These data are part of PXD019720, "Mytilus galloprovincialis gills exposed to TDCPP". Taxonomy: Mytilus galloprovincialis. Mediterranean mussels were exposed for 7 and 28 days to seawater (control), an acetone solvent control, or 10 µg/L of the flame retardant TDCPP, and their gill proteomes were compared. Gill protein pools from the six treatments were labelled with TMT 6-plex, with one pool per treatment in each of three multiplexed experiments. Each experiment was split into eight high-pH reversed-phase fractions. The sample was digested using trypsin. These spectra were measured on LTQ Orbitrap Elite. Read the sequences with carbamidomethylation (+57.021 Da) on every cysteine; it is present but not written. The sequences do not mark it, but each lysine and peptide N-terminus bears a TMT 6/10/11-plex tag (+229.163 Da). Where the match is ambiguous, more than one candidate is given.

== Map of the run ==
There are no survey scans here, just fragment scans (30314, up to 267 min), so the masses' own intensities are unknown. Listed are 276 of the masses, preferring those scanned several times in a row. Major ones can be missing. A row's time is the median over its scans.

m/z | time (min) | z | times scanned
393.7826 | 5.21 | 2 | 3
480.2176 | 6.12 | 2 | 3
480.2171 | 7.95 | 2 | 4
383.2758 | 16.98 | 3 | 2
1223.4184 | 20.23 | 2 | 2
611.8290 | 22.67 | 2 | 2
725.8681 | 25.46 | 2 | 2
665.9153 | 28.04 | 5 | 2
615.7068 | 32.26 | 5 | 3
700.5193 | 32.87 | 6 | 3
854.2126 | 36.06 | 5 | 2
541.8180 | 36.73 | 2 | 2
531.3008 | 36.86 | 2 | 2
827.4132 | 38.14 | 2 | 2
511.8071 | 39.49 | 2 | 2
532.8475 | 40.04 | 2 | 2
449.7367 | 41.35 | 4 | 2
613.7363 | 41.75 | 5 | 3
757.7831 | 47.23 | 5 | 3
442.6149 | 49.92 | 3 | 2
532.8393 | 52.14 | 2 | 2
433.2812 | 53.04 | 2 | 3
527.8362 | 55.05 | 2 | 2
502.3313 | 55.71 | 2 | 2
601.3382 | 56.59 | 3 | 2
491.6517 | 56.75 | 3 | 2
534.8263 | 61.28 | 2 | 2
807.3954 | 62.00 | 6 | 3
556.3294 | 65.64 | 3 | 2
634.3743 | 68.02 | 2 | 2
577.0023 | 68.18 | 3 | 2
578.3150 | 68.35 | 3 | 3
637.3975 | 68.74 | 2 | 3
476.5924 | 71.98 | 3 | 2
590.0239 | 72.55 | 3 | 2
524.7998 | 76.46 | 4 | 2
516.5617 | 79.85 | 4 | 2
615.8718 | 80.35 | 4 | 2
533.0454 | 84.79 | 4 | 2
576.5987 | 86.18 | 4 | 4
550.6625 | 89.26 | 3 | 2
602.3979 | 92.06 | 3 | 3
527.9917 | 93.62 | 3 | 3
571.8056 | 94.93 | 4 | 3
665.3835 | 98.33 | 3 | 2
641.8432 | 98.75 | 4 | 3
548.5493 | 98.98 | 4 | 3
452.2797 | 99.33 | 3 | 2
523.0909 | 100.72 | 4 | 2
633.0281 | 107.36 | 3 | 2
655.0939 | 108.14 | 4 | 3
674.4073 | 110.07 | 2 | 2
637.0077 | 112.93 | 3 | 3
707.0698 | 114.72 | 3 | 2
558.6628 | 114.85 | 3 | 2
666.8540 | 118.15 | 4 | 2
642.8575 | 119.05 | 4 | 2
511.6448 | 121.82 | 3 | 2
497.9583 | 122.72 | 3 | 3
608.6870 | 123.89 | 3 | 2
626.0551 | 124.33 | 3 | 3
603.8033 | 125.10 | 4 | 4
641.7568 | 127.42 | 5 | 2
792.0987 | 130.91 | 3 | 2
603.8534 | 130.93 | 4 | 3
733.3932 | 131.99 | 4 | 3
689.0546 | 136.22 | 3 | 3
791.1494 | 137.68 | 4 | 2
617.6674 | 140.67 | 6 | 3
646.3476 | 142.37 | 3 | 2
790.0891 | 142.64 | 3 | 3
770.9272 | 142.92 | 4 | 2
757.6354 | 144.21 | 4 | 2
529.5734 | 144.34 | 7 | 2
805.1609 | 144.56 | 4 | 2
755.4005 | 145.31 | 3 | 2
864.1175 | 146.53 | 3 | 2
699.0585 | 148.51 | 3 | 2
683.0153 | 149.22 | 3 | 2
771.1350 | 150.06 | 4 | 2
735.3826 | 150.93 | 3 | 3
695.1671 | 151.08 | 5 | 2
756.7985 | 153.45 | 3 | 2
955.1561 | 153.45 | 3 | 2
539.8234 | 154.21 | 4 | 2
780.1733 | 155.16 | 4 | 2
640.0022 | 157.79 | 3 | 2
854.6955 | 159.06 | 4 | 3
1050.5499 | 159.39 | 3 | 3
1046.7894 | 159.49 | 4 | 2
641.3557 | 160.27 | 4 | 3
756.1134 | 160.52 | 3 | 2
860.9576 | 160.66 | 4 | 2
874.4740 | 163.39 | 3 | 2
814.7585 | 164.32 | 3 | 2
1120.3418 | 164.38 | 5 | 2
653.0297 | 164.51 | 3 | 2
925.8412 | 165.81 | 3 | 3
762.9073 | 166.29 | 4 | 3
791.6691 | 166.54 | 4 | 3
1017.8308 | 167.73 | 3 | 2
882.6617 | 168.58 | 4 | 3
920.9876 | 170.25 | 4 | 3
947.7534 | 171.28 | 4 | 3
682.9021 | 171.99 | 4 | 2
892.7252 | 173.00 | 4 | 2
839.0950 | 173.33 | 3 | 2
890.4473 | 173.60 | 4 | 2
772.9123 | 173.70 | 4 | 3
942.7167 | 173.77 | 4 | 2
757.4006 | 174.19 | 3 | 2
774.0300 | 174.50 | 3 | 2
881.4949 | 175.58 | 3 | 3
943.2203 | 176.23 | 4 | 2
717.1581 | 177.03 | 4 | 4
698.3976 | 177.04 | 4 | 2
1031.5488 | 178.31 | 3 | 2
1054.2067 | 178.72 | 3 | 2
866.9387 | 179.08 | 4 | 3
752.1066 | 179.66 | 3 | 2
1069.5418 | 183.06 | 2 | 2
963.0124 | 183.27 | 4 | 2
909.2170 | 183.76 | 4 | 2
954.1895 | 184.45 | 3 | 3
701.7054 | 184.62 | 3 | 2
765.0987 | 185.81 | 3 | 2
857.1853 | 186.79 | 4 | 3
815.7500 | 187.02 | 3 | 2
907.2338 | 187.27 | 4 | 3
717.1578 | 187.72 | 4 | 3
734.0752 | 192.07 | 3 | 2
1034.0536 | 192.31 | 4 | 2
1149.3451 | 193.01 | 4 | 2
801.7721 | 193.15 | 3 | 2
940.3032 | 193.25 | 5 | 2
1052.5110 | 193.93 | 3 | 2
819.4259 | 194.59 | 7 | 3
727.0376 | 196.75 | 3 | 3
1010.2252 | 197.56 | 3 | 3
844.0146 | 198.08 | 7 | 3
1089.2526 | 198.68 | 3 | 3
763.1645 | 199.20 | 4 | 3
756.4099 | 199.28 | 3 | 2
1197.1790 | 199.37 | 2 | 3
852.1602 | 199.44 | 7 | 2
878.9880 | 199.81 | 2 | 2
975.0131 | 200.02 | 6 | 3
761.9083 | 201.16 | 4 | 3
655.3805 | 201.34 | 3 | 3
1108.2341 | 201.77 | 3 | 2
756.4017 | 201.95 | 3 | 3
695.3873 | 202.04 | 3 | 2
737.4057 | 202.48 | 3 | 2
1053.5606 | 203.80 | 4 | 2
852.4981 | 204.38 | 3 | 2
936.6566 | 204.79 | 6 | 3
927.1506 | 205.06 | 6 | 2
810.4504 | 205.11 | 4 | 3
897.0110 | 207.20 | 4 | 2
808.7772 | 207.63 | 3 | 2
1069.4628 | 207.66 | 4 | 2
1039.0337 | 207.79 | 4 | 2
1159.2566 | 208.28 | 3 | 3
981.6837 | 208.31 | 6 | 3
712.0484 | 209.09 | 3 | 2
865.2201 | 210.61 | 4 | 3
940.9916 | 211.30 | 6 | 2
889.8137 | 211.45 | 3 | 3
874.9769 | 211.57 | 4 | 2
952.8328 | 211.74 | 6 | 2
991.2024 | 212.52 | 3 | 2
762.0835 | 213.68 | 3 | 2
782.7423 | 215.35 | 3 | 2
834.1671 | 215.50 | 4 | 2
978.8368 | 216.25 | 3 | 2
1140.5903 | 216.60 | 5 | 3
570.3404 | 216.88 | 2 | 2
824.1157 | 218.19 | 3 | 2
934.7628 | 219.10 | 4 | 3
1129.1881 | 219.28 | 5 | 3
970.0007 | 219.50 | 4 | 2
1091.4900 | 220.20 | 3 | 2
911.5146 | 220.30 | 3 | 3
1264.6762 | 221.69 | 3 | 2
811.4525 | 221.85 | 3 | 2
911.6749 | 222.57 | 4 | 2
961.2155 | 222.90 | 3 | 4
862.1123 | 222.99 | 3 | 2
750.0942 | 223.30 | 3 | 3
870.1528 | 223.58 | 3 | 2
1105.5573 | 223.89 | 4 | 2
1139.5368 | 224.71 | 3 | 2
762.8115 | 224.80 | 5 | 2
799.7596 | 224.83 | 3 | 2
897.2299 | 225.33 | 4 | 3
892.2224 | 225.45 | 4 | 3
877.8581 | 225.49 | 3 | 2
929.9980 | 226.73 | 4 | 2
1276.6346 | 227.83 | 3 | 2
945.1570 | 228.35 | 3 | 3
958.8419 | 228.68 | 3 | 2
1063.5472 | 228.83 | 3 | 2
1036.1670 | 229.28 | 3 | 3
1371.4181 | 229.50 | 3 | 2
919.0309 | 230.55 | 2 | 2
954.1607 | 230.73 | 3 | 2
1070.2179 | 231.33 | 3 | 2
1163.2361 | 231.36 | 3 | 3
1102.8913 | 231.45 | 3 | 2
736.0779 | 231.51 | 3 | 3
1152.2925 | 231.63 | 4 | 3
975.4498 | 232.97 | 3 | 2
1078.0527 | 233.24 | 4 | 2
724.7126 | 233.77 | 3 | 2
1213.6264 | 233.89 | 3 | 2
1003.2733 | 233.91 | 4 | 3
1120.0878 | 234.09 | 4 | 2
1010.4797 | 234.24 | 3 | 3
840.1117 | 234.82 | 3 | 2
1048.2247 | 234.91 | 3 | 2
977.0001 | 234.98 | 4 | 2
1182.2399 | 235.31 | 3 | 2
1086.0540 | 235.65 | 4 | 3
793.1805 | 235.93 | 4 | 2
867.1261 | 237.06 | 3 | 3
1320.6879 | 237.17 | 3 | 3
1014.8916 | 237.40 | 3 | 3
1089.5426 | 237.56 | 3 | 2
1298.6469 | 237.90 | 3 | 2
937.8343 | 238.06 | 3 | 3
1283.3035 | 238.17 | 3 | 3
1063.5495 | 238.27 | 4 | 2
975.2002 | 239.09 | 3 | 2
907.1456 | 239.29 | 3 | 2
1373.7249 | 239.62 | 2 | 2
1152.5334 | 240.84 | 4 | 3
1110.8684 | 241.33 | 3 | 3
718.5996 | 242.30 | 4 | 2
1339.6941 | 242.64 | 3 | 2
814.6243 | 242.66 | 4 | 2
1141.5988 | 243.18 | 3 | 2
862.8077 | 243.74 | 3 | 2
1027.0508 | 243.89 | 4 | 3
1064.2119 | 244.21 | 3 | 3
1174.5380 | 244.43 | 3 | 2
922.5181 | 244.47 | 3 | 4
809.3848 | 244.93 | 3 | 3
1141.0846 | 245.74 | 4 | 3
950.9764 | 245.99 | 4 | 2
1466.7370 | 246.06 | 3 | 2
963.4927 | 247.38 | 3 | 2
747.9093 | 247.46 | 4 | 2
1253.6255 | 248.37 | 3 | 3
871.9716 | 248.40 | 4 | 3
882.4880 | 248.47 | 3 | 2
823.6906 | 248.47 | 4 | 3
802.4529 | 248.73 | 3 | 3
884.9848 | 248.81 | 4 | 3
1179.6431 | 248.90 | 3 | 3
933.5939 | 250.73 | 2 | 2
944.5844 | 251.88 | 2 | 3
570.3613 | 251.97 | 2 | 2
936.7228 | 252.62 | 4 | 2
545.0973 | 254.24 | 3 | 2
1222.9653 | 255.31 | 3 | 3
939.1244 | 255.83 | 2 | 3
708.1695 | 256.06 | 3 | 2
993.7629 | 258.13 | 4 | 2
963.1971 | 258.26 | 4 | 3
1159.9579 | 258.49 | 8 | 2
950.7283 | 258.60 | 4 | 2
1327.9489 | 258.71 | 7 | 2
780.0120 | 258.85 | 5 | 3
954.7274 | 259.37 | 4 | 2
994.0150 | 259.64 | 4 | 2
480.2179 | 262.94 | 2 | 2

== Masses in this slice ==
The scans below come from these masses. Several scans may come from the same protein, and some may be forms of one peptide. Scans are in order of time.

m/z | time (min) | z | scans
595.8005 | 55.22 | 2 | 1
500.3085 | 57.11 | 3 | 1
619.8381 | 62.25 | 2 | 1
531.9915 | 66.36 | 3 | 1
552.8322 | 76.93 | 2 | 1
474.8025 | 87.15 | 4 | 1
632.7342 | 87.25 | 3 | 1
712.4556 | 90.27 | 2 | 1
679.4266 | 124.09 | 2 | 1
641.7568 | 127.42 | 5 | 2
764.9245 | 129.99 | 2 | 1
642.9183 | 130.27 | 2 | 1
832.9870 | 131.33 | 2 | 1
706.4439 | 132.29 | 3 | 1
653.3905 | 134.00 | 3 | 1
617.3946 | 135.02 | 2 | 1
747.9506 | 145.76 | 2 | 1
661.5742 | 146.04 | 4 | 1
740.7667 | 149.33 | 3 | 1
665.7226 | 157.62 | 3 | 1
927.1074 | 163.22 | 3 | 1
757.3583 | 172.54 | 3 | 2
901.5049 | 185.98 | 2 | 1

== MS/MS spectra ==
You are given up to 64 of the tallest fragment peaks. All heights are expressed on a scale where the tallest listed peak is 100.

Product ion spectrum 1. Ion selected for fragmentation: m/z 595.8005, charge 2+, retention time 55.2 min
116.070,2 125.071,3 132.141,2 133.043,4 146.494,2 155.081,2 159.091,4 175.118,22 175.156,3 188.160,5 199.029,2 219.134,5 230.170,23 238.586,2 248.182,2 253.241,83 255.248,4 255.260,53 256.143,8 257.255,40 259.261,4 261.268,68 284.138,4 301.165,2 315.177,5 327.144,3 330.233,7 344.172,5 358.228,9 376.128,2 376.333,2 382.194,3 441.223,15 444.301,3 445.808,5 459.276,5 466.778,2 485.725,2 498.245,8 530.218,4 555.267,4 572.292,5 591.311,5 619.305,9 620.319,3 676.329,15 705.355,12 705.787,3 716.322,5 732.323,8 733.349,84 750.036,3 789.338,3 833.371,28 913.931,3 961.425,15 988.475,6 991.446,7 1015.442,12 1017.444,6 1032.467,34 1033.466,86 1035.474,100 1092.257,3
Best match: QTCGGPWR
Est. probability: 99%
From: Uncharacterized protein (MGAL_10B067132, A0A8B6CJ24)
Identified fragments: 133.043 -> C(cam) immonium | 159.091 -> W immonium | 175.118 -> y1 | 230.170 -> whole tag | 330.233 -> a1 | 344.172 -> y2-NH3 | 358.228 -> b1 | 376.128 -> int. TCGG | 441.223 -> y3-NH3 | 459.276 -> b2 | 498.245 -> y4-NH3 | 555.267 -> y5-NH3 | 572.292 -> y5 | 591.311 -> a3 | 619.305 -> b3 | 676.329 -> b4 | 705.355 -> a5 | 716.322 -> b5-NH3 | 732.323 -> y6 | 733.349 -> b5 | 833.371 -> y7

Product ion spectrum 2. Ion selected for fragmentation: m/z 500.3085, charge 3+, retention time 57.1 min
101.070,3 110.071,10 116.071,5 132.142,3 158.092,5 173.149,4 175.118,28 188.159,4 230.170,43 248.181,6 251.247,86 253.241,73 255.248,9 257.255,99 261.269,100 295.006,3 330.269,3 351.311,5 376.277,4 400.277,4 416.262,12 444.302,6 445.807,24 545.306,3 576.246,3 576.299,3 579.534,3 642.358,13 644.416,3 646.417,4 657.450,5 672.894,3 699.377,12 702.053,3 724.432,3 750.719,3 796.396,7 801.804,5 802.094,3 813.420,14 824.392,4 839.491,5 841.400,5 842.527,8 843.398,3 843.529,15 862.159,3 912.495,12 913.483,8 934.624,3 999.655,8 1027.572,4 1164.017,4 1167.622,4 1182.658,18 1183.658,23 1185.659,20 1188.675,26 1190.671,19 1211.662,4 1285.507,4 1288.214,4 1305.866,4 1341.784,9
Best match: KVNGPEQLR
Est. probability: 90%
From: C-terminal-binding protein 2 (MGAL_10B051671, A0A8B6H0Z8)
Identified fragments: 101.070 -> Q immonium | 158.092 -> y1-NH3 | 175.118 -> y1 | 230.170 -> whole tag | 416.262 -> y3 | 545.306 -> y4 | 642.358 -> y5 | 699.377 -> y6 | 796.396 -> y7-NH3 | 813.420 -> y7 | 912.495 -> y8

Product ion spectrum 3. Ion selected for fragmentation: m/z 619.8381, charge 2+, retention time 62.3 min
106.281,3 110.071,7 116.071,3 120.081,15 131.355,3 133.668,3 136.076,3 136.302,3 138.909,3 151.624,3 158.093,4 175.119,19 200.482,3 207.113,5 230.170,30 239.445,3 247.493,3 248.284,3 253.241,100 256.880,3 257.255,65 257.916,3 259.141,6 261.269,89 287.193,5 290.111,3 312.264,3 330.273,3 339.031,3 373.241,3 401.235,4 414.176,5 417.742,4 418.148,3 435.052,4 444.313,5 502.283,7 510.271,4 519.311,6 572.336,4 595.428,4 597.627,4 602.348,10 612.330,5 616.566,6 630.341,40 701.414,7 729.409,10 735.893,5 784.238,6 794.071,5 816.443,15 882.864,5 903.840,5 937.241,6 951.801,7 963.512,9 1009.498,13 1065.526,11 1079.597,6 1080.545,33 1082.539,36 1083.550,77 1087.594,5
Best match: GNTQVSFTR
Est. probability: 99%
From: Uncharacterized protein (MGAL_10B067132, A0A8B6CJ24)
Identified fragments: 120.081 -> F immonium | 158.093 -> y1-NH3 | 175.119 -> y1 | 230.170 -> whole tag | 259.141 -> y2-NH3 | 287.193 -> b1 | 373.241 -> a2 | 401.235 -> b2 | 502.283 -> b3 | 510.271 -> y4 | 602.348 -> a4 | 612.330 -> b4-H2O | 630.341 -> b4 | 701.414 -> a5 | 729.409 -> b5 | 816.443 -> b6 | 963.512 -> b7

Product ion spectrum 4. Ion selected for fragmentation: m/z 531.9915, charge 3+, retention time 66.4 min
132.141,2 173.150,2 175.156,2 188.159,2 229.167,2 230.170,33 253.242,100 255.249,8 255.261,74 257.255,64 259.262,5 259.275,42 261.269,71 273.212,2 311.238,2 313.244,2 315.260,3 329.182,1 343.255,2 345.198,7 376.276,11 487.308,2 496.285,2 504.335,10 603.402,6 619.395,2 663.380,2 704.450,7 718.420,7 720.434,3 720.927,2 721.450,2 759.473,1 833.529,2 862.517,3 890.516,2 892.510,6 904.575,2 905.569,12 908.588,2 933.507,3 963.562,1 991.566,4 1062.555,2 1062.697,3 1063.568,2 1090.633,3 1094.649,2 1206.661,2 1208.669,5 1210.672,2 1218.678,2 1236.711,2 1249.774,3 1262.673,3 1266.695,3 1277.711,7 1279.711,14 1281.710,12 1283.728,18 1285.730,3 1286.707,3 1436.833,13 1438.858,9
Best match: DKGMTVQK
Est. probability: 90%
From: Uncharacterized protein (MGAL_10B067132, A0A8B6CJ24)
Identified fragments: 230.170 -> whole tag | 345.198 -> b1 | 376.276 -> y1 | 487.308 -> y2-NH3 | 496.285 -> b5++ | 504.335 -> y2 | 603.402 -> y3 | 704.450 -> y4 | 759.473 -> b3 | 862.517 -> a4 | 890.516 -> b4 | 892.510 -> y6 | 991.566 -> b5 | 1090.633 -> b6 | 1249.774 -> y7

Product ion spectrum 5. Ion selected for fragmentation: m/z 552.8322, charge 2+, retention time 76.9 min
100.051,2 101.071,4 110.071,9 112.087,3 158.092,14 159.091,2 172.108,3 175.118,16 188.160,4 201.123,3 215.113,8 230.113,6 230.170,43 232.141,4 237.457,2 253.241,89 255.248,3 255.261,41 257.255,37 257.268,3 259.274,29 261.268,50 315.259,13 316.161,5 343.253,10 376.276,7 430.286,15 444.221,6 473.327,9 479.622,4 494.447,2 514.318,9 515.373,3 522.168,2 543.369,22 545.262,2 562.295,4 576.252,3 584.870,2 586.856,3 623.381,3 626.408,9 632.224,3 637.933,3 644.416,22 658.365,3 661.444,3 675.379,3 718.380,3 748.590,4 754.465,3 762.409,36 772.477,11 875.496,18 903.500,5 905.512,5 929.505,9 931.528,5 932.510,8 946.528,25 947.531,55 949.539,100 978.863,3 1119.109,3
Best match: ISLTQTGR
Est. probability: 99%
From: Uncharacterized protein (MGAL_10B067132, A0A8B6CJ24)
Identified fragments: 101.071 -> Q immonium | 112.087 -> R-NH3 immonium | 158.092 -> y1-NH3 | 175.118 -> y1 | 215.113 -> y2-NH3 | 230.170 -> whole tag | 232.141 -> y2 | 315.259 -> a1 | 316.161 -> y3-NH3 | 343.253 -> b1 | 430.286 -> b2 | 444.221 -> y4-NH3 | 515.373 -> a3 | 543.369 -> b3 | 545.262 -> y5-NH3 | 562.295 -> y5 | 626.408 -> b4-H2O | 644.416 -> b4 | 675.379 -> y6 | 754.465 -> b5-H2O | 762.409 -> y7 | 772.477 -> b5

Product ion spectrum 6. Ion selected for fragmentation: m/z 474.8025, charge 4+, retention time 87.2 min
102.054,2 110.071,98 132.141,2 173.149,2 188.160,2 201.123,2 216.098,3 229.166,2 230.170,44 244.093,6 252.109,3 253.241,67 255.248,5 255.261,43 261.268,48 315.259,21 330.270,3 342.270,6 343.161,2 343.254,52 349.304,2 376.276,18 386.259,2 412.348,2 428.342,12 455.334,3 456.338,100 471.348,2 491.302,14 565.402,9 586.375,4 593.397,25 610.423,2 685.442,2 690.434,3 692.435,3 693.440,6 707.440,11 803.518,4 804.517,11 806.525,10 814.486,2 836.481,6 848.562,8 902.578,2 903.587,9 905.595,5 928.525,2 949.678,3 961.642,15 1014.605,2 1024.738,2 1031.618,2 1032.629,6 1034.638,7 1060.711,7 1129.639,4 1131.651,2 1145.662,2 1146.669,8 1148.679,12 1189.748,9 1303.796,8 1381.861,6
Best match: ILHNEVLKDK
Est. probability: 99%
From: a variant or close relative of Uncharacterized protein (MGAL_10B067132, A0A8B6CJ24)
Identified fragments: 102.054 -> E immonium | 110.071 -> H immonium | 216.098 -> int. NE-CO | 230.170 -> whole tag | 244.093 -> int. NE | 252.109 -> int. HN | 315.259 -> a1 | 343.161 -> int. NEV | 343.254 -> b1 | 376.276 -> y1 | 428.342 -> a2 | 456.338 -> b2 | 471.348 -> int. LK | 491.302 -> y2 | 565.402 -> a3 | 586.375 -> y6-H2O++ | 593.397 -> b3 | 685.442 -> int. VLKD | 707.440 -> b4 | 836.481 -> b5 | 848.562 -> y3 | 961.642 -> y4 | 1060.711 -> y5 | 1189.748 -> y6 | 1303.796 -> y7

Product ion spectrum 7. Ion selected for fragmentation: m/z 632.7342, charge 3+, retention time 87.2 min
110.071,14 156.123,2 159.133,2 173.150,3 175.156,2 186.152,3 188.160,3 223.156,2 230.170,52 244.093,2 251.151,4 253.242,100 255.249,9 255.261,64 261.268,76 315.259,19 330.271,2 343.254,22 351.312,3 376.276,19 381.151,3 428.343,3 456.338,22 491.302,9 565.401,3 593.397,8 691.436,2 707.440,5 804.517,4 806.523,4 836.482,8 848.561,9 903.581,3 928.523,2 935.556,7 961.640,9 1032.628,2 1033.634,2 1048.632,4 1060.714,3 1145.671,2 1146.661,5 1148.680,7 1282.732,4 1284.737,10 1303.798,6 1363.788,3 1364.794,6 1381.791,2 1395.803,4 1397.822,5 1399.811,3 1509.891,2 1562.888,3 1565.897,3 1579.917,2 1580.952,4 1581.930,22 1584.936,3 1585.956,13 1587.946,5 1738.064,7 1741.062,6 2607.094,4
Same neutral mass as scan 6, at another charge and at about the same time. Recurring here: that scan's b4, b5, y1, y2, y3, y4, y5 and y7.
Best match: ILHNEVLKDK
Est. probability: 99%
From: a variant or close relative of Uncharacterized protein (MGAL_10B067132, A0A8B6CJ24)
Identified fragments: 110.071 -> H immonium | 230.170 -> whole tag | 315.259 -> a1 | 343.254 -> b1 | 376.276 -> y1 | 381.151 -> int. HNE | 428.343 -> a2 | 456.338 -> b2 | 491.302 -> y2 | 565.401 -> a3 | 593.397 -> b3 | 707.440 -> b4 | 836.482 -> b5 | 848.561 -> y3 | 935.556 -> b6 | 961.640 -> y4 | 1048.632 -> b7 | 1060.714 -> y5 | 1303.798 -> y7

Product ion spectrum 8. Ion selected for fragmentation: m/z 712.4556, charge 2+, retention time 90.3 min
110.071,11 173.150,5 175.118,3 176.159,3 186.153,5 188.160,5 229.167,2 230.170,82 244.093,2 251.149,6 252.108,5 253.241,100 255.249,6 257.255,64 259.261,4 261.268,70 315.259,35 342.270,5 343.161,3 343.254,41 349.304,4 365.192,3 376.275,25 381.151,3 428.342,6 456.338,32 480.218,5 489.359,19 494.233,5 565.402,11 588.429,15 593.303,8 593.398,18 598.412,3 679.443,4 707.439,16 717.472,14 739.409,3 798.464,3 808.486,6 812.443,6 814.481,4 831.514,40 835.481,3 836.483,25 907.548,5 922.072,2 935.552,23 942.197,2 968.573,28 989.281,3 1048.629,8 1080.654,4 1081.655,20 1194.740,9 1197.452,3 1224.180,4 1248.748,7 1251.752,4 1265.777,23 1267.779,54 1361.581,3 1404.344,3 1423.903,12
Relative to scan 7, the neutral mass is about 472.28 Da lighter. The peaks in common include scan 7's b1, b2, b3, b4, b5, b6, b7 and y1. Shifted by that mass: scan 7's y4 to 489.359 (y2 here), y5 to 588.429 (y3 here), y7 to 831.514 (y5 here).
Best match: ILHNEVLK
Est. probability: 99%
From: a variant or close relative of Uncharacterized protein (MGAL_10B067132, A0A8B6CJ24)
Identified fragments: 110.071 -> H immonium | 230.170 -> whole tag | 244.093 -> int. NE | 251.149 -> int. LH | 252.108 -> int. HN | 315.259 -> a1 | 343.161 -> int. NEV | 343.254 -> b1 | 365.192 -> int. LHN | 376.275 -> y1 | 381.151 -> int. HNE | 428.342 -> a2 | 456.338 -> b2 | 480.218 -> int. HNEV | 489.359 -> y2 | 494.233 -> int. LHNE | 565.402 -> a3 | 588.429 -> y3 | 593.398 -> b3 | 679.443 -> a4 | 707.439 -> b4 | 717.472 -> y4 | 808.486 -> a5 | 814.481 -> y5-NH3 | 831.514 -> y5 | 836.483 -> b5 | 935.552 -> b6 | 968.573 -> y6 | 1048.629 -> b7 | 1081.655 -> y7 | 1423.903 -> precursor

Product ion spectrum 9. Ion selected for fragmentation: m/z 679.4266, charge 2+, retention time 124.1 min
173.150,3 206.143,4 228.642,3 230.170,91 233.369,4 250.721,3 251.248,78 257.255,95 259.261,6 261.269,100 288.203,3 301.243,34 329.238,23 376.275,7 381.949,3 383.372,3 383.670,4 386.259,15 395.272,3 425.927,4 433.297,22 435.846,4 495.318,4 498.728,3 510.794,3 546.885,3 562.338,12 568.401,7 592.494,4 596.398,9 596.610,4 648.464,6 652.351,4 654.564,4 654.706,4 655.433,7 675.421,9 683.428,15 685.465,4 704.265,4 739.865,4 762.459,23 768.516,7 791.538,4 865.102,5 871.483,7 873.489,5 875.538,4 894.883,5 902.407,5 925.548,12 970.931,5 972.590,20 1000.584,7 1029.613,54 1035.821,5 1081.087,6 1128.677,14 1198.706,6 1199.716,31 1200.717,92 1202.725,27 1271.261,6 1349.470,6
Best match: VGPLSLEGK
Est. probability: 99%
From: Troponin I (MGAL_10B028656, A0A8B6HST1)
Identified fragments: 230.170 -> whole tag | 301.243 -> a1 | 329.238 -> b1 | 376.275 -> y1 | 386.259 -> b2 | 433.297 -> y2 | 562.338 -> y3 | 568.401 -> a4 | 596.398 -> b4 | 655.433 -> a5 | 675.421 -> y4 | 683.428 -> b5 | 762.459 -> y5 | 875.538 -> y6 | 925.548 -> b7 | 972.590 -> y7 | 1029.613 -> y8

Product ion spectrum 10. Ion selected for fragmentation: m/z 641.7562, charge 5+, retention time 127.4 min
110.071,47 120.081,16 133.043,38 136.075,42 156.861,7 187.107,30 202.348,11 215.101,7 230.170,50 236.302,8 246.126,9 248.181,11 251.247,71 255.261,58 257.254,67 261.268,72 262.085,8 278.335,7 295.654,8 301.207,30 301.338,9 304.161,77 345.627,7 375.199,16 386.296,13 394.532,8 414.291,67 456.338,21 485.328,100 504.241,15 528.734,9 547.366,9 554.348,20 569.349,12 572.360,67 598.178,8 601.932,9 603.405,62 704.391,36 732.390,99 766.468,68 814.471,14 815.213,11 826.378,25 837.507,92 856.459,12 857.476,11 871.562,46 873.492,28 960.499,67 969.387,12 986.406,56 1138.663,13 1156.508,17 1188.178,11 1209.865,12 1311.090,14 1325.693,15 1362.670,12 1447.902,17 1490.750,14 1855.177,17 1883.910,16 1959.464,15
Best match: AIASCLDVDSVQGLRPIGHIPKDER
Est. probability: 90%
From: FHA domain-containing protein (MGAL_10B009428, A0A8B6FS94)
Identified fragments: 110.071 -> H immonium | 133.043 -> C(cam) immonium | 230.170 -> whole tag | 301.207 -> b1 | 304.161 -> y2 | 386.296 -> a2 | 414.291 -> b2 | 485.328 -> b3 | 554.348 -> b4-H2O | 572.360 -> b4 | 704.391 -> a5 | 732.390 -> b5 | 873.492 -> y5 | 960.499 -> b7

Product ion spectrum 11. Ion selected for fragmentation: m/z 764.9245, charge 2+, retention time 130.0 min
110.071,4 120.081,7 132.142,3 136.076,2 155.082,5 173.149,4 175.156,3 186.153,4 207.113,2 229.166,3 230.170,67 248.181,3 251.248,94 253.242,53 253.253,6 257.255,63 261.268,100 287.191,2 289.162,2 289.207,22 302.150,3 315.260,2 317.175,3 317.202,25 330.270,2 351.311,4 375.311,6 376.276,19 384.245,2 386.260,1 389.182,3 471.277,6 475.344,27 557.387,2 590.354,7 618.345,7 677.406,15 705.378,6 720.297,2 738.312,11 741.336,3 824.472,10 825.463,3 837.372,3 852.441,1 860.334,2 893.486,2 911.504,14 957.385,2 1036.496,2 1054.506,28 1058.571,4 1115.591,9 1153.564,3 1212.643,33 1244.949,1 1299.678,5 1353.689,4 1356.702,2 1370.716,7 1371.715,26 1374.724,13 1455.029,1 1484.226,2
Best match: SPGFSFSDVK
Est. probability: 99%
From: Metalloendopeptidase (MGAL_10B004152, A0A8B6E575)
Identified fragments: 120.081 -> F immonium | 230.170 -> whole tag | 289.207 -> a1 | 302.150 -> int. PGF | 317.202 -> b1 | 376.276 -> y1 | 386.260 -> a2 | 389.182 -> int. PGFS | 471.277 -> b3 | 475.344 -> y2 | 590.354 -> a4 | 618.345 -> b4 | 677.406 -> y4 | 705.378 -> b5 | 824.472 -> y5 | 852.441 -> b6 | 893.486 -> y6-H2O | 911.504 -> y6 | 1036.496 -> b8-H2O | 1054.506 -> b8 | 1058.571 -> y7 | 1115.591 -> y8 | 1153.564 -> b9 | 1212.643 -> y9

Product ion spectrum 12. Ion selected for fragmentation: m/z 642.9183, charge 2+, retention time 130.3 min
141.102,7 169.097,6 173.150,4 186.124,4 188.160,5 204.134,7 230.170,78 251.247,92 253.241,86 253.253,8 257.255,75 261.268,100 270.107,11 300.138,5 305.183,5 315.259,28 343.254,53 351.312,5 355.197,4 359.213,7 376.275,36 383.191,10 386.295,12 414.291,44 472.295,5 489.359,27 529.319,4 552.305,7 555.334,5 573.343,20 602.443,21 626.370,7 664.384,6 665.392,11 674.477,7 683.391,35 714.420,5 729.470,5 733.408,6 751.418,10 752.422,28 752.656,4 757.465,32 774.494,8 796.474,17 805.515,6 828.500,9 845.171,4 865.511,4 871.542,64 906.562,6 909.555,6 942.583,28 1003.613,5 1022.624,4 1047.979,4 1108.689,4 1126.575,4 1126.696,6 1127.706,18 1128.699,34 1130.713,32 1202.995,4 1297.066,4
Best match: LAPGDLIK
Est. probability: 95%
From: FHA domain-containing protein (MGAL_10B009428, A0A8B6FS94)
Identified fragments: 230.170 -> whole tag | 270.107 -> int. PGD | 315.259 -> a1 | 343.254 -> b1 | 376.275 -> y1 | 383.191 -> int. PGDL | 386.295 -> a2 | 414.291 -> b2 | 489.359 -> y2 | 602.443 -> y3 | 683.391 -> b5 | 757.465 -> y5-NH3 | 774.494 -> y5 | 796.474 -> b6 | 871.542 -> y6 | 909.555 -> b7 | 942.583 -> y7

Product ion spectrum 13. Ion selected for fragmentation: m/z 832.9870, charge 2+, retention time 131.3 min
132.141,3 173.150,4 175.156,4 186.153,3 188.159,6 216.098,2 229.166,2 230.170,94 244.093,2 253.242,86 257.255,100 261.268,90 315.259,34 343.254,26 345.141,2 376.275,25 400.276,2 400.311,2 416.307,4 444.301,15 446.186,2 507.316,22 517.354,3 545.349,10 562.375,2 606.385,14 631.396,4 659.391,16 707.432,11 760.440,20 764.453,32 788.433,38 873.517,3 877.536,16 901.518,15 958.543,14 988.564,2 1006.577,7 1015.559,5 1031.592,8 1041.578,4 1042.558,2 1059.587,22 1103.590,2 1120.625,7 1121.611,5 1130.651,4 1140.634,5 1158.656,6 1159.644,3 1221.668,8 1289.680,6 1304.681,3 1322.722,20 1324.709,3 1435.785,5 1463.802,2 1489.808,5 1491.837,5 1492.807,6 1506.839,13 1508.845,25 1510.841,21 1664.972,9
Best match: ITTNELGTVMK
Est. probability: 99%
From: EF-hand domain-containing protein (MGAL_10B058419, A0A8B6FTZ1)
Identified fragments: 216.098 -> int. TN | 230.170 -> whole tag | 244.093 -> int. NE | 315.259 -> a1 | 343.254 -> b1 | 345.141 -> int. TNE | 376.275 -> y1 | 416.307 -> a2 | 444.301 -> b2 | 446.186 -> int. TTNE | 507.316 -> y2 | 517.354 -> a3 | 545.349 -> b3 | 606.385 -> y3 | 631.396 -> a4 | 659.391 -> b4 | 707.432 -> y4 | 760.440 -> a5 | 764.453 -> y5 | 788.433 -> b5 | 873.517 -> a6 | 877.536 -> y6 | 901.518 -> b6 | 958.543 -> b7 | 988.564 -> y7-H2O | 1006.577 -> y7 | 1031.592 -> a8 | 1041.578 -> b8-H2O | 1042.558 -> b8-NH3 | 1059.587 -> b8 | 1103.590 -> y8-NH3 | 1120.625 -> y8 | 1158.656 -> b9 | 1221.668 -> y9 | 1322.722 -> y10 | 1664.972 -> precursor

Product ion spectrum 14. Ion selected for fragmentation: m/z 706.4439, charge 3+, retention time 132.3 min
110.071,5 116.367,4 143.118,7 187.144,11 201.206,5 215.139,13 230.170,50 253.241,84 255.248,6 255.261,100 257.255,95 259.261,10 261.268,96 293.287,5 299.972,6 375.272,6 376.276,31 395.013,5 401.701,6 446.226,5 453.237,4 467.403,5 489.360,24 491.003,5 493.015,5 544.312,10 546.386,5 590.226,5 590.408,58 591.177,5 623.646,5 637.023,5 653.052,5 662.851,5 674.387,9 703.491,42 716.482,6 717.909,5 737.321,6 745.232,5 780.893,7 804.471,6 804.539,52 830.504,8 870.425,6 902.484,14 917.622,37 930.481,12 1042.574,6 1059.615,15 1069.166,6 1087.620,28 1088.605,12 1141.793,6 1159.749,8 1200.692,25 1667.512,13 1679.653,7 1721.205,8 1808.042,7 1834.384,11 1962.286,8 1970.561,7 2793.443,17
Best match: KQDQEIITLTLK
Est. probability: 99%
From: Troponin I (MGAL_10B028656, A0A8B6HST1)
Identified fragments: 230.170 -> whole tag | 376.276 -> y1 | 489.360 -> y2 | 544.312 -> b5++ | 590.408 -> y3 | 703.491 -> y4 | 804.539 -> y5 | 917.622 -> y6 | 1059.615 -> a5 | 1087.620 -> b5 | 1159.749 -> y8 | 1200.692 -> b6

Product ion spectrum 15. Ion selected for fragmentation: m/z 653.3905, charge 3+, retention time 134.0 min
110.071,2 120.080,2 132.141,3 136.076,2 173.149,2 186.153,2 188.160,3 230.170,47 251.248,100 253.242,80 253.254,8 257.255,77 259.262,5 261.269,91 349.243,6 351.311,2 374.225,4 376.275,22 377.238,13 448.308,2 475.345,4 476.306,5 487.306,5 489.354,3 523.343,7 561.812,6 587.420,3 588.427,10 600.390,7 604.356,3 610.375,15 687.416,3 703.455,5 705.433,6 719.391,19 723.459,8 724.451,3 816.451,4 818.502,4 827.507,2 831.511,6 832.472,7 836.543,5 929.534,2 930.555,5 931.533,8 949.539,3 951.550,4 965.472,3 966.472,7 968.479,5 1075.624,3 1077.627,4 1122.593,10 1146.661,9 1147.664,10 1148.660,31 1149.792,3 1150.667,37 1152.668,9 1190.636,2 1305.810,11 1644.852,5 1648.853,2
Best match: KYEQDLLSFK
Est. probability: 90%
From: FHA domain-containing protein (MGAL_10B009428, A0A8B6FS94)
Identified fragments: 120.080 -> F immonium | 136.076 -> Y immonium | 230.170 -> whole tag | 376.275 -> y1 | 523.343 -> y2 | 561.812 -> b5++ | 610.375 -> y3 | 723.459 -> y4 | 836.543 -> y5
Another precursor seems to contribute: FVQDLVK [z=2] - 475.345 -> y2 | 476.306 -> b2 | 588.427 -> y3 | 703.455 -> y4 | 719.391 -> b4 | 831.511 -> y5 | 832.472 -> b5

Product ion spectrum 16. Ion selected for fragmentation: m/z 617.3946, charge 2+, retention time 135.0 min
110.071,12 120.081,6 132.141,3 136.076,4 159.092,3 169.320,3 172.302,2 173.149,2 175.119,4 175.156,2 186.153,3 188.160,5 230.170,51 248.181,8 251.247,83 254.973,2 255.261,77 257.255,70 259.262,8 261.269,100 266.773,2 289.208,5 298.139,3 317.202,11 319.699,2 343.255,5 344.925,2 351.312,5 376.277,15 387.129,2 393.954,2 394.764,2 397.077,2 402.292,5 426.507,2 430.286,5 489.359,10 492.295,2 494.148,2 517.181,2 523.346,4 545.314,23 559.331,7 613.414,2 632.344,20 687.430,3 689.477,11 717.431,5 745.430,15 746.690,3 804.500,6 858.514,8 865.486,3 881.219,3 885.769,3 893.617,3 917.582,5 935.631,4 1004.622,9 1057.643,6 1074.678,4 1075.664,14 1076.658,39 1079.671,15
Best match: SIDSILK
Est. probability: 70%
Other possibilities: something unlisted (confidence 30%)
From: MARVEL domain-containing protein (MGAL_10B032406, A0A8B6BF41), if the peptide is right
Identified fragments: 230.170 -> whole tag | 289.208 -> a1 | 317.202 -> b1 | 376.277 -> y1 | 402.292 -> a2 | 430.286 -> b2 | 489.359 -> y2 | 545.314 -> b3 | 632.344 -> b4 | 689.477 -> y4 | 717.431 -> a5 | 745.430 -> b5 | 804.500 -> y5 | 858.514 -> b6 | 917.582 -> y6

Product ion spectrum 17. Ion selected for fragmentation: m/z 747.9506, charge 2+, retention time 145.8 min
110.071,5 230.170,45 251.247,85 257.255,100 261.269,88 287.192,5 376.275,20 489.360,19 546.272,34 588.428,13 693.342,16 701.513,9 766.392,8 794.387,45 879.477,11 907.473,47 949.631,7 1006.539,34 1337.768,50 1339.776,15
Best match: GSGDFTLVLK
Est. probability: 99%
From: DNA endonuclease RBBP8 (MGAL_10B029839, A0A8B6EYW9)
Identified fragments: 230.170 -> whole tag | 287.192 -> b1 | 376.275 -> y1 | 489.360 -> y2 | 546.272 -> b4 | 588.428 -> y3 | 693.342 -> b5 | 701.513 -> y4 | 766.392 -> a6 | 794.387 -> b6 | 879.477 -> a7 | 907.473 -> b7 | 949.631 -> y6 | 1006.539 -> b8

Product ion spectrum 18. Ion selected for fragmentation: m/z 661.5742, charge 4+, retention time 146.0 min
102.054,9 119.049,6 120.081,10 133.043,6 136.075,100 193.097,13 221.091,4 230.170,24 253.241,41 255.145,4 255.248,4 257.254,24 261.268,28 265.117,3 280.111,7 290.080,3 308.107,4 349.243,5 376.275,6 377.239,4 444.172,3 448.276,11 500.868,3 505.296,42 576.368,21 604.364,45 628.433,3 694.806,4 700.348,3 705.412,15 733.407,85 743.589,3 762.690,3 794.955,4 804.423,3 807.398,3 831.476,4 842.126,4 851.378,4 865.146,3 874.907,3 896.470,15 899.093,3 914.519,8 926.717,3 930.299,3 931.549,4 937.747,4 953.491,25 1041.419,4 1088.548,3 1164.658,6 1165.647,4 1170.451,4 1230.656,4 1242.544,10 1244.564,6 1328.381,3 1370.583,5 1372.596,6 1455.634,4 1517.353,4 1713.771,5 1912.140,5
Best match: FAGVEYGYECFCGNDLRK
Est. probability: 99%
From: a variant or close relative of Uncharacterized protein (MGAL_10B067132, A0A8B6CJ24)
Identified fragments: 102.054 -> E immonium | 120.081 -> F immonium | 133.043 -> C(cam) immonium | 136.075 -> Y immonium | 193.097 -> int. YG-CO | 221.091 -> int. YG | 230.170 -> whole tag | 280.111 -> int. CF-CO | 290.080 -> int. EC | 308.107 -> int. CF | 349.243 -> a1 | 376.275 -> y1 | 377.239 -> b1 | 448.276 -> b2 | 505.296 -> b3 | 576.368 -> a4 | 604.364 -> b4 | 628.433 -> y3-NH3 | 705.412 -> a5 | 733.407 -> b5 | 896.470 -> b6 | 914.519 -> y6-NH3 | 931.549 -> y6 | 953.491 -> b7

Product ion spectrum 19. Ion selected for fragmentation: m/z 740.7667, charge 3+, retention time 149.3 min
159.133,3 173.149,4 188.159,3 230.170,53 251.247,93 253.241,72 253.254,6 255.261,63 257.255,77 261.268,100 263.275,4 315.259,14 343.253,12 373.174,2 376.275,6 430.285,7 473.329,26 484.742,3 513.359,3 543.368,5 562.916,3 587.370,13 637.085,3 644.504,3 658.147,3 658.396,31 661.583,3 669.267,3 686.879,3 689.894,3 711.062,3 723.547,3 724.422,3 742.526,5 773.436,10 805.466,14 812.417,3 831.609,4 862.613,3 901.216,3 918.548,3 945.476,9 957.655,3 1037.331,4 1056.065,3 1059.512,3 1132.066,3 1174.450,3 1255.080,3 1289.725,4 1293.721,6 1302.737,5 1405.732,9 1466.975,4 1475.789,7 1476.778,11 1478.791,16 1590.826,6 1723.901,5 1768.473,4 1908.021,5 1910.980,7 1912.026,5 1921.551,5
Best match: ISLDFIKGDADNPK
Est. probability: 99%
From: DNA endonuclease RBBP8 (MGAL_10B029839, A0A8B6EYW9)
Identified fragments: 230.170 -> whole tag | 315.259 -> a1 | 343.253 -> b1 | 376.275 -> y1 | 430.285 -> b2 | 473.329 -> y2 | 543.368 -> b3 | 587.370 -> y3 | 658.396 -> b4 | 724.422 -> b9++ | 773.436 -> y5 | 805.466 -> b5 | 918.548 -> b6 | 945.476 -> y7 | 1302.737 -> y8

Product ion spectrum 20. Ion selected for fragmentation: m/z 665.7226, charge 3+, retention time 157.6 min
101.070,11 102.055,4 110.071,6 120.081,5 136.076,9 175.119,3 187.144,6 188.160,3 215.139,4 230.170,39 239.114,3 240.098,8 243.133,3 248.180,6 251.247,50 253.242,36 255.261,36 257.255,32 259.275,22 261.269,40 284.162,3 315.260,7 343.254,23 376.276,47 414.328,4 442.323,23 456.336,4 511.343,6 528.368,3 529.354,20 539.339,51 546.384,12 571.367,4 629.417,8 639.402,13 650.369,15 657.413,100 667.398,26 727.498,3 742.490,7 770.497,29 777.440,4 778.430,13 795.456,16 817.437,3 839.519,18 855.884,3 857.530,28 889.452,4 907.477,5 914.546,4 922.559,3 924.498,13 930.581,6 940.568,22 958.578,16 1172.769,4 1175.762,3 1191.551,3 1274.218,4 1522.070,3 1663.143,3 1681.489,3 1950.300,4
Best match: LVSQISTLEQQYK
Est. probability: 99%
From: FHA domain-containing protein (MGAL_10B009428, A0A8B6FS94)
Identified fragments: 101.070 -> Q immonium | 102.055 -> E immonium | 136.076 -> Y immonium | 187.144 -> int. TL-CO | 215.139 -> int. TL | 230.170 -> whole tag | 243.133 -> int. LE | 315.260 -> a1 | 343.254 -> b1 | 376.276 -> y1 | 414.328 -> a2 | 442.323 -> b2 | 511.343 -> b3-H2O | 529.354 -> b3 | 539.339 -> y2 | 629.417 -> a4 | 639.402 -> b4-H2O | 650.369 -> y3-NH3 | 657.413 -> b4 | 667.398 -> y3 | 770.497 -> b5 | 778.430 -> y4-NH3 | 795.456 -> y4 | 839.519 -> b6-H2O | 857.530 -> b6 | 907.477 -> y5-NH3 | 924.498 -> y5 | 930.581 -> a7 | 940.568 -> b7-H2O | 958.578 -> b7

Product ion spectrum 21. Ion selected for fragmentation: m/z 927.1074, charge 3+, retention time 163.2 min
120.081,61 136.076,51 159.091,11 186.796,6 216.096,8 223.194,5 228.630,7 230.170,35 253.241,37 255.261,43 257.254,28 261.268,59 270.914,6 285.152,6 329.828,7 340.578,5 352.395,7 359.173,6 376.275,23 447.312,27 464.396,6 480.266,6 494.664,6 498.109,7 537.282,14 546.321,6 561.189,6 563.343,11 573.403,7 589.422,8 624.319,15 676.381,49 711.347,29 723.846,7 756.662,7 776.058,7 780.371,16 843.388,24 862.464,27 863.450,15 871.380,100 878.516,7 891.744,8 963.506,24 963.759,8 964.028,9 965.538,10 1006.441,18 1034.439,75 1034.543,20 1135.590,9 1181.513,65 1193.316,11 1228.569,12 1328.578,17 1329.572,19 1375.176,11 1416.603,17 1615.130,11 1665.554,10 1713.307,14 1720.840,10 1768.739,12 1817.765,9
Best match: SYGSSCYFFSQTTATWNDAK
Est. probability: 99%
From: Uncharacterized protein (MGAL_10B087351, A0A8B6F008)
Identified fragments: 120.081 -> F immonium | 136.076 -> Y immonium | 159.091 -> W immonium | 216.096 -> int. SQ | 230.170 -> whole tag | 359.173 -> int. ATW | 376.275 -> y1 | 447.312 -> y2 | 480.266 -> b2 | 537.282 -> b3 | 624.319 -> b4 | 676.381 -> y4 | 711.347 -> b5 | 843.388 -> a6 | 862.464 -> y5 | 871.380 -> b6 | 963.506 -> y6 | 1006.441 -> a7 | 1034.439 -> b7 | 1034.543 -> y7 | 1135.590 -> y8 | 1181.513 -> b8 | 1328.578 -> b9 | 1329.572 -> b9 13C

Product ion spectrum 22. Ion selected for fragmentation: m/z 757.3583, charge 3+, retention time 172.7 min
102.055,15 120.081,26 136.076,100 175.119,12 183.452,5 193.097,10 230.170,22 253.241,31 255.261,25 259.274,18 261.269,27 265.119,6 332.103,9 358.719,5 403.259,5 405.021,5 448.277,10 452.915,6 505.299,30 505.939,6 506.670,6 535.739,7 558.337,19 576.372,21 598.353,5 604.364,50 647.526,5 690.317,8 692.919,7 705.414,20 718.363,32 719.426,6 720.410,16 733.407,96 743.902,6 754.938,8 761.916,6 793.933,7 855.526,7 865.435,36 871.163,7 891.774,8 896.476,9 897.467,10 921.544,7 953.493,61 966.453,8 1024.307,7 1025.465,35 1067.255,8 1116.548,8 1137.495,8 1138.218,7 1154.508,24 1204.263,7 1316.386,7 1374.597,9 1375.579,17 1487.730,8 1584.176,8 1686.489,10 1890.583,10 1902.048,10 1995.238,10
Best match: FAGVEYGYECFCGNVLR
Est. probability: 99%
From: Uncharacterized protein (MGAL_10B067132, A0A8B6CJ24)
Identified fragments: 102.055 -> E immonium | 120.081 -> F immonium | 136.076 -> Y immonium | 175.119 -> y1 | 230.170 -> whole tag | 332.103 -> int. CGN | 448.277 -> b2 | 505.299 -> b3 | 558.337 -> y5 | 576.372 -> a4 | 604.364 -> b4 | 705.414 -> a5 | 718.363 -> y6 | 733.407 -> b5 | 865.435 -> y7 | 896.476 -> b6 | 953.493 -> b7 | 1025.465 -> y8 | 1116.548 -> b8 | 1137.495 -> y9-NH3 | 1154.508 -> y9 | 1374.597 -> y11

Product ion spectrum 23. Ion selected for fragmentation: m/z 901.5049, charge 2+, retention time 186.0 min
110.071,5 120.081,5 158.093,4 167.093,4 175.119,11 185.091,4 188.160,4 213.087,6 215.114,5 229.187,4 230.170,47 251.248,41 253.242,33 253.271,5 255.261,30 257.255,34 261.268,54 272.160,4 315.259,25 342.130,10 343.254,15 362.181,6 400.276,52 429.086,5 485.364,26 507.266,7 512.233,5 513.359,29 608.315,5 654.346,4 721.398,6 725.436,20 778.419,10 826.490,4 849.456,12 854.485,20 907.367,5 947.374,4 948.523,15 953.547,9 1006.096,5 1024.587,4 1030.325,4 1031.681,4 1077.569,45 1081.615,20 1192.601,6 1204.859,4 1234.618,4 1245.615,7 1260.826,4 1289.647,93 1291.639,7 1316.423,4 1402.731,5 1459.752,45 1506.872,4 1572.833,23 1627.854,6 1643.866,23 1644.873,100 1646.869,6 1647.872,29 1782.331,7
Best match: LGLPDEVAGITAGFGR
Est. probability: 99%
From: Uncharacterized protein (MGAL_10B007002, A0A8B6GFL2)
Identified fragments: 120.081 -> F immonium | 158.093 -> y1-NH3 | 175.119 -> y1 | 185.091 -> int. PD-CO | 213.087 -> int. PD | 215.114 -> y2-NH3 | 230.170 -> whole tag | 272.160 -> int. GIT | 315.259 -> a1 | 342.130 -> int. PDE | 343.254 -> b1 | 362.181 -> y3-NH3 | 400.276 -> b2 | 485.364 -> a3 | 507.266 -> y5 | 512.233 -> int. PDEVA | 513.359 -> b3 | 608.315 -> y6 | 721.398 -> y7 | 725.436 -> b5 | 778.419 -> y8 | 826.490 -> a6 | 849.456 -> y9 | 854.485 -> b6 | 948.523 -> y10 | 953.547 -> b7 | 1024.587 -> b8 | 1077.569 -> y11 | 1081.615 -> b9 | 1192.601 -> y12 | 1289.647 -> y13 | 1402.731 -> y14 | 1459.752 -> y15

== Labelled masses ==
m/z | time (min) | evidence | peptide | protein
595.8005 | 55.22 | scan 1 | QTCGGPWR | Uncharacterized protein (A0A8B6CJ24)
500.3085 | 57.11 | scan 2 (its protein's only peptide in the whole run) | KVNGPEQLR | C-terminal-binding protein 2 (A0A8B6H0Z8) (rests on one peptide)
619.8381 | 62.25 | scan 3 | GNTQVSFTR | Uncharacterized protein (A0A8B6CJ24)
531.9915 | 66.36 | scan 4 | DKGMTVQK | Uncharacterized protein (A0A8B6CJ24)
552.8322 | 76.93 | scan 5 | ISLTQTGR | Uncharacterized protein (A0A8B6CJ24)
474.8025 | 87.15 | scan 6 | ILHNEVLKDK | a variant or close relative of Uncharacterized protein (A0A8B6CJ24)
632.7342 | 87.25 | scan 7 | ILHNEVLKDK | a variant or close relative of Uncharacterized protein (A0A8B6CJ24)
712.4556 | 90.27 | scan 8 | ILHNEVLK | a variant or close relative of Uncharacterized protein (A0A8B6CJ24)
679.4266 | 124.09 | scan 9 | VGPLSLEGK | Troponin I (A0A8B6HST1)
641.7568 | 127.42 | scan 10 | AIASCLDVDSVQGLRPIGHIPKDER | FHA domain-containing protein (A0A8B6FS94)
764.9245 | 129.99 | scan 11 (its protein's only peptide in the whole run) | SPGFSFSDVK | Metalloendopeptidase (A0A8B6E575) (rests on one peptide)
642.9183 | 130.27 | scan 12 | LAPGDLIK | FHA domain-containing protein (A0A8B6FS94)
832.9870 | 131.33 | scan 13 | ITTNELGTVMK | EF-hand domain-containing protein (A0A8B6FTZ1)
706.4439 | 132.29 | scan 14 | KQDQEIITLTLK | Troponin I (A0A8B6HST1)
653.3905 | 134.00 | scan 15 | KYEQDLLSFK | FHA domain-containing protein (A0A8B6FS94)
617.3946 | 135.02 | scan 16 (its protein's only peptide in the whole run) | SIDSILK (uncertain) | MARVEL domain-containing protein (A0A8B6BF41), if the peptide is right (rests on one peptide)
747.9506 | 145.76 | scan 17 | GSGDFTLVLK | DNA endonuclease RBBP8 (A0A8B6EYW9)
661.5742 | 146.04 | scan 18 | FAGVEYGYECFCGNDLRK | a variant or close relative of Uncharacterized protein (A0A8B6CJ24)
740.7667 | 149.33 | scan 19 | ISLDFIKGDADNPK | DNA endonuclease RBBP8 (A0A8B6EYW9)
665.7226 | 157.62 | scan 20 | LVSQISTLEQQYK | FHA domain-containing protein (A0A8B6FS94)
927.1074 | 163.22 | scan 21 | SYGSSCYFFSQTTATWNDAK | Uncharacterized protein (A0A8B6F008)
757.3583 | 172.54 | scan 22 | FAGVEYGYECFCGNVLR | Uncharacterized protein (A0A8B6CJ24)
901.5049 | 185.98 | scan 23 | LGLPDEVAGITAGFGR | Uncharacterized protein (A0A8B6GFL2)

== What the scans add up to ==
- Scans 1, 3, 4, 5, 6, 7, 8, 18 and 22: 8 peptides of Uncharacterized protein (MGAL_10B067132, A0A8B6CJ24) or of its close relatives.
- Scans 9 and 14: 2 peptides of Troponin I (MGAL_10B028656, A0A8B6HST1). These scans cover residues 659-667 and 699-710 of its 768 residues.
- Scans 10, 12, 15 and 20: 4 peptides of FHA domain-containing protein (MGAL_10B009428, A0A8B6FS94). These scans cover residues 77-84, 682-694, 826-835 and 1184-1208 of its 1391 residues.
- Scans 17 and 19: 2 peptides of DNA endonuclease RBBP8 (MGAL_10B029839, A0A8B6EYW9). These scans cover residues 104-113 and 180-193 of its 1150 residues.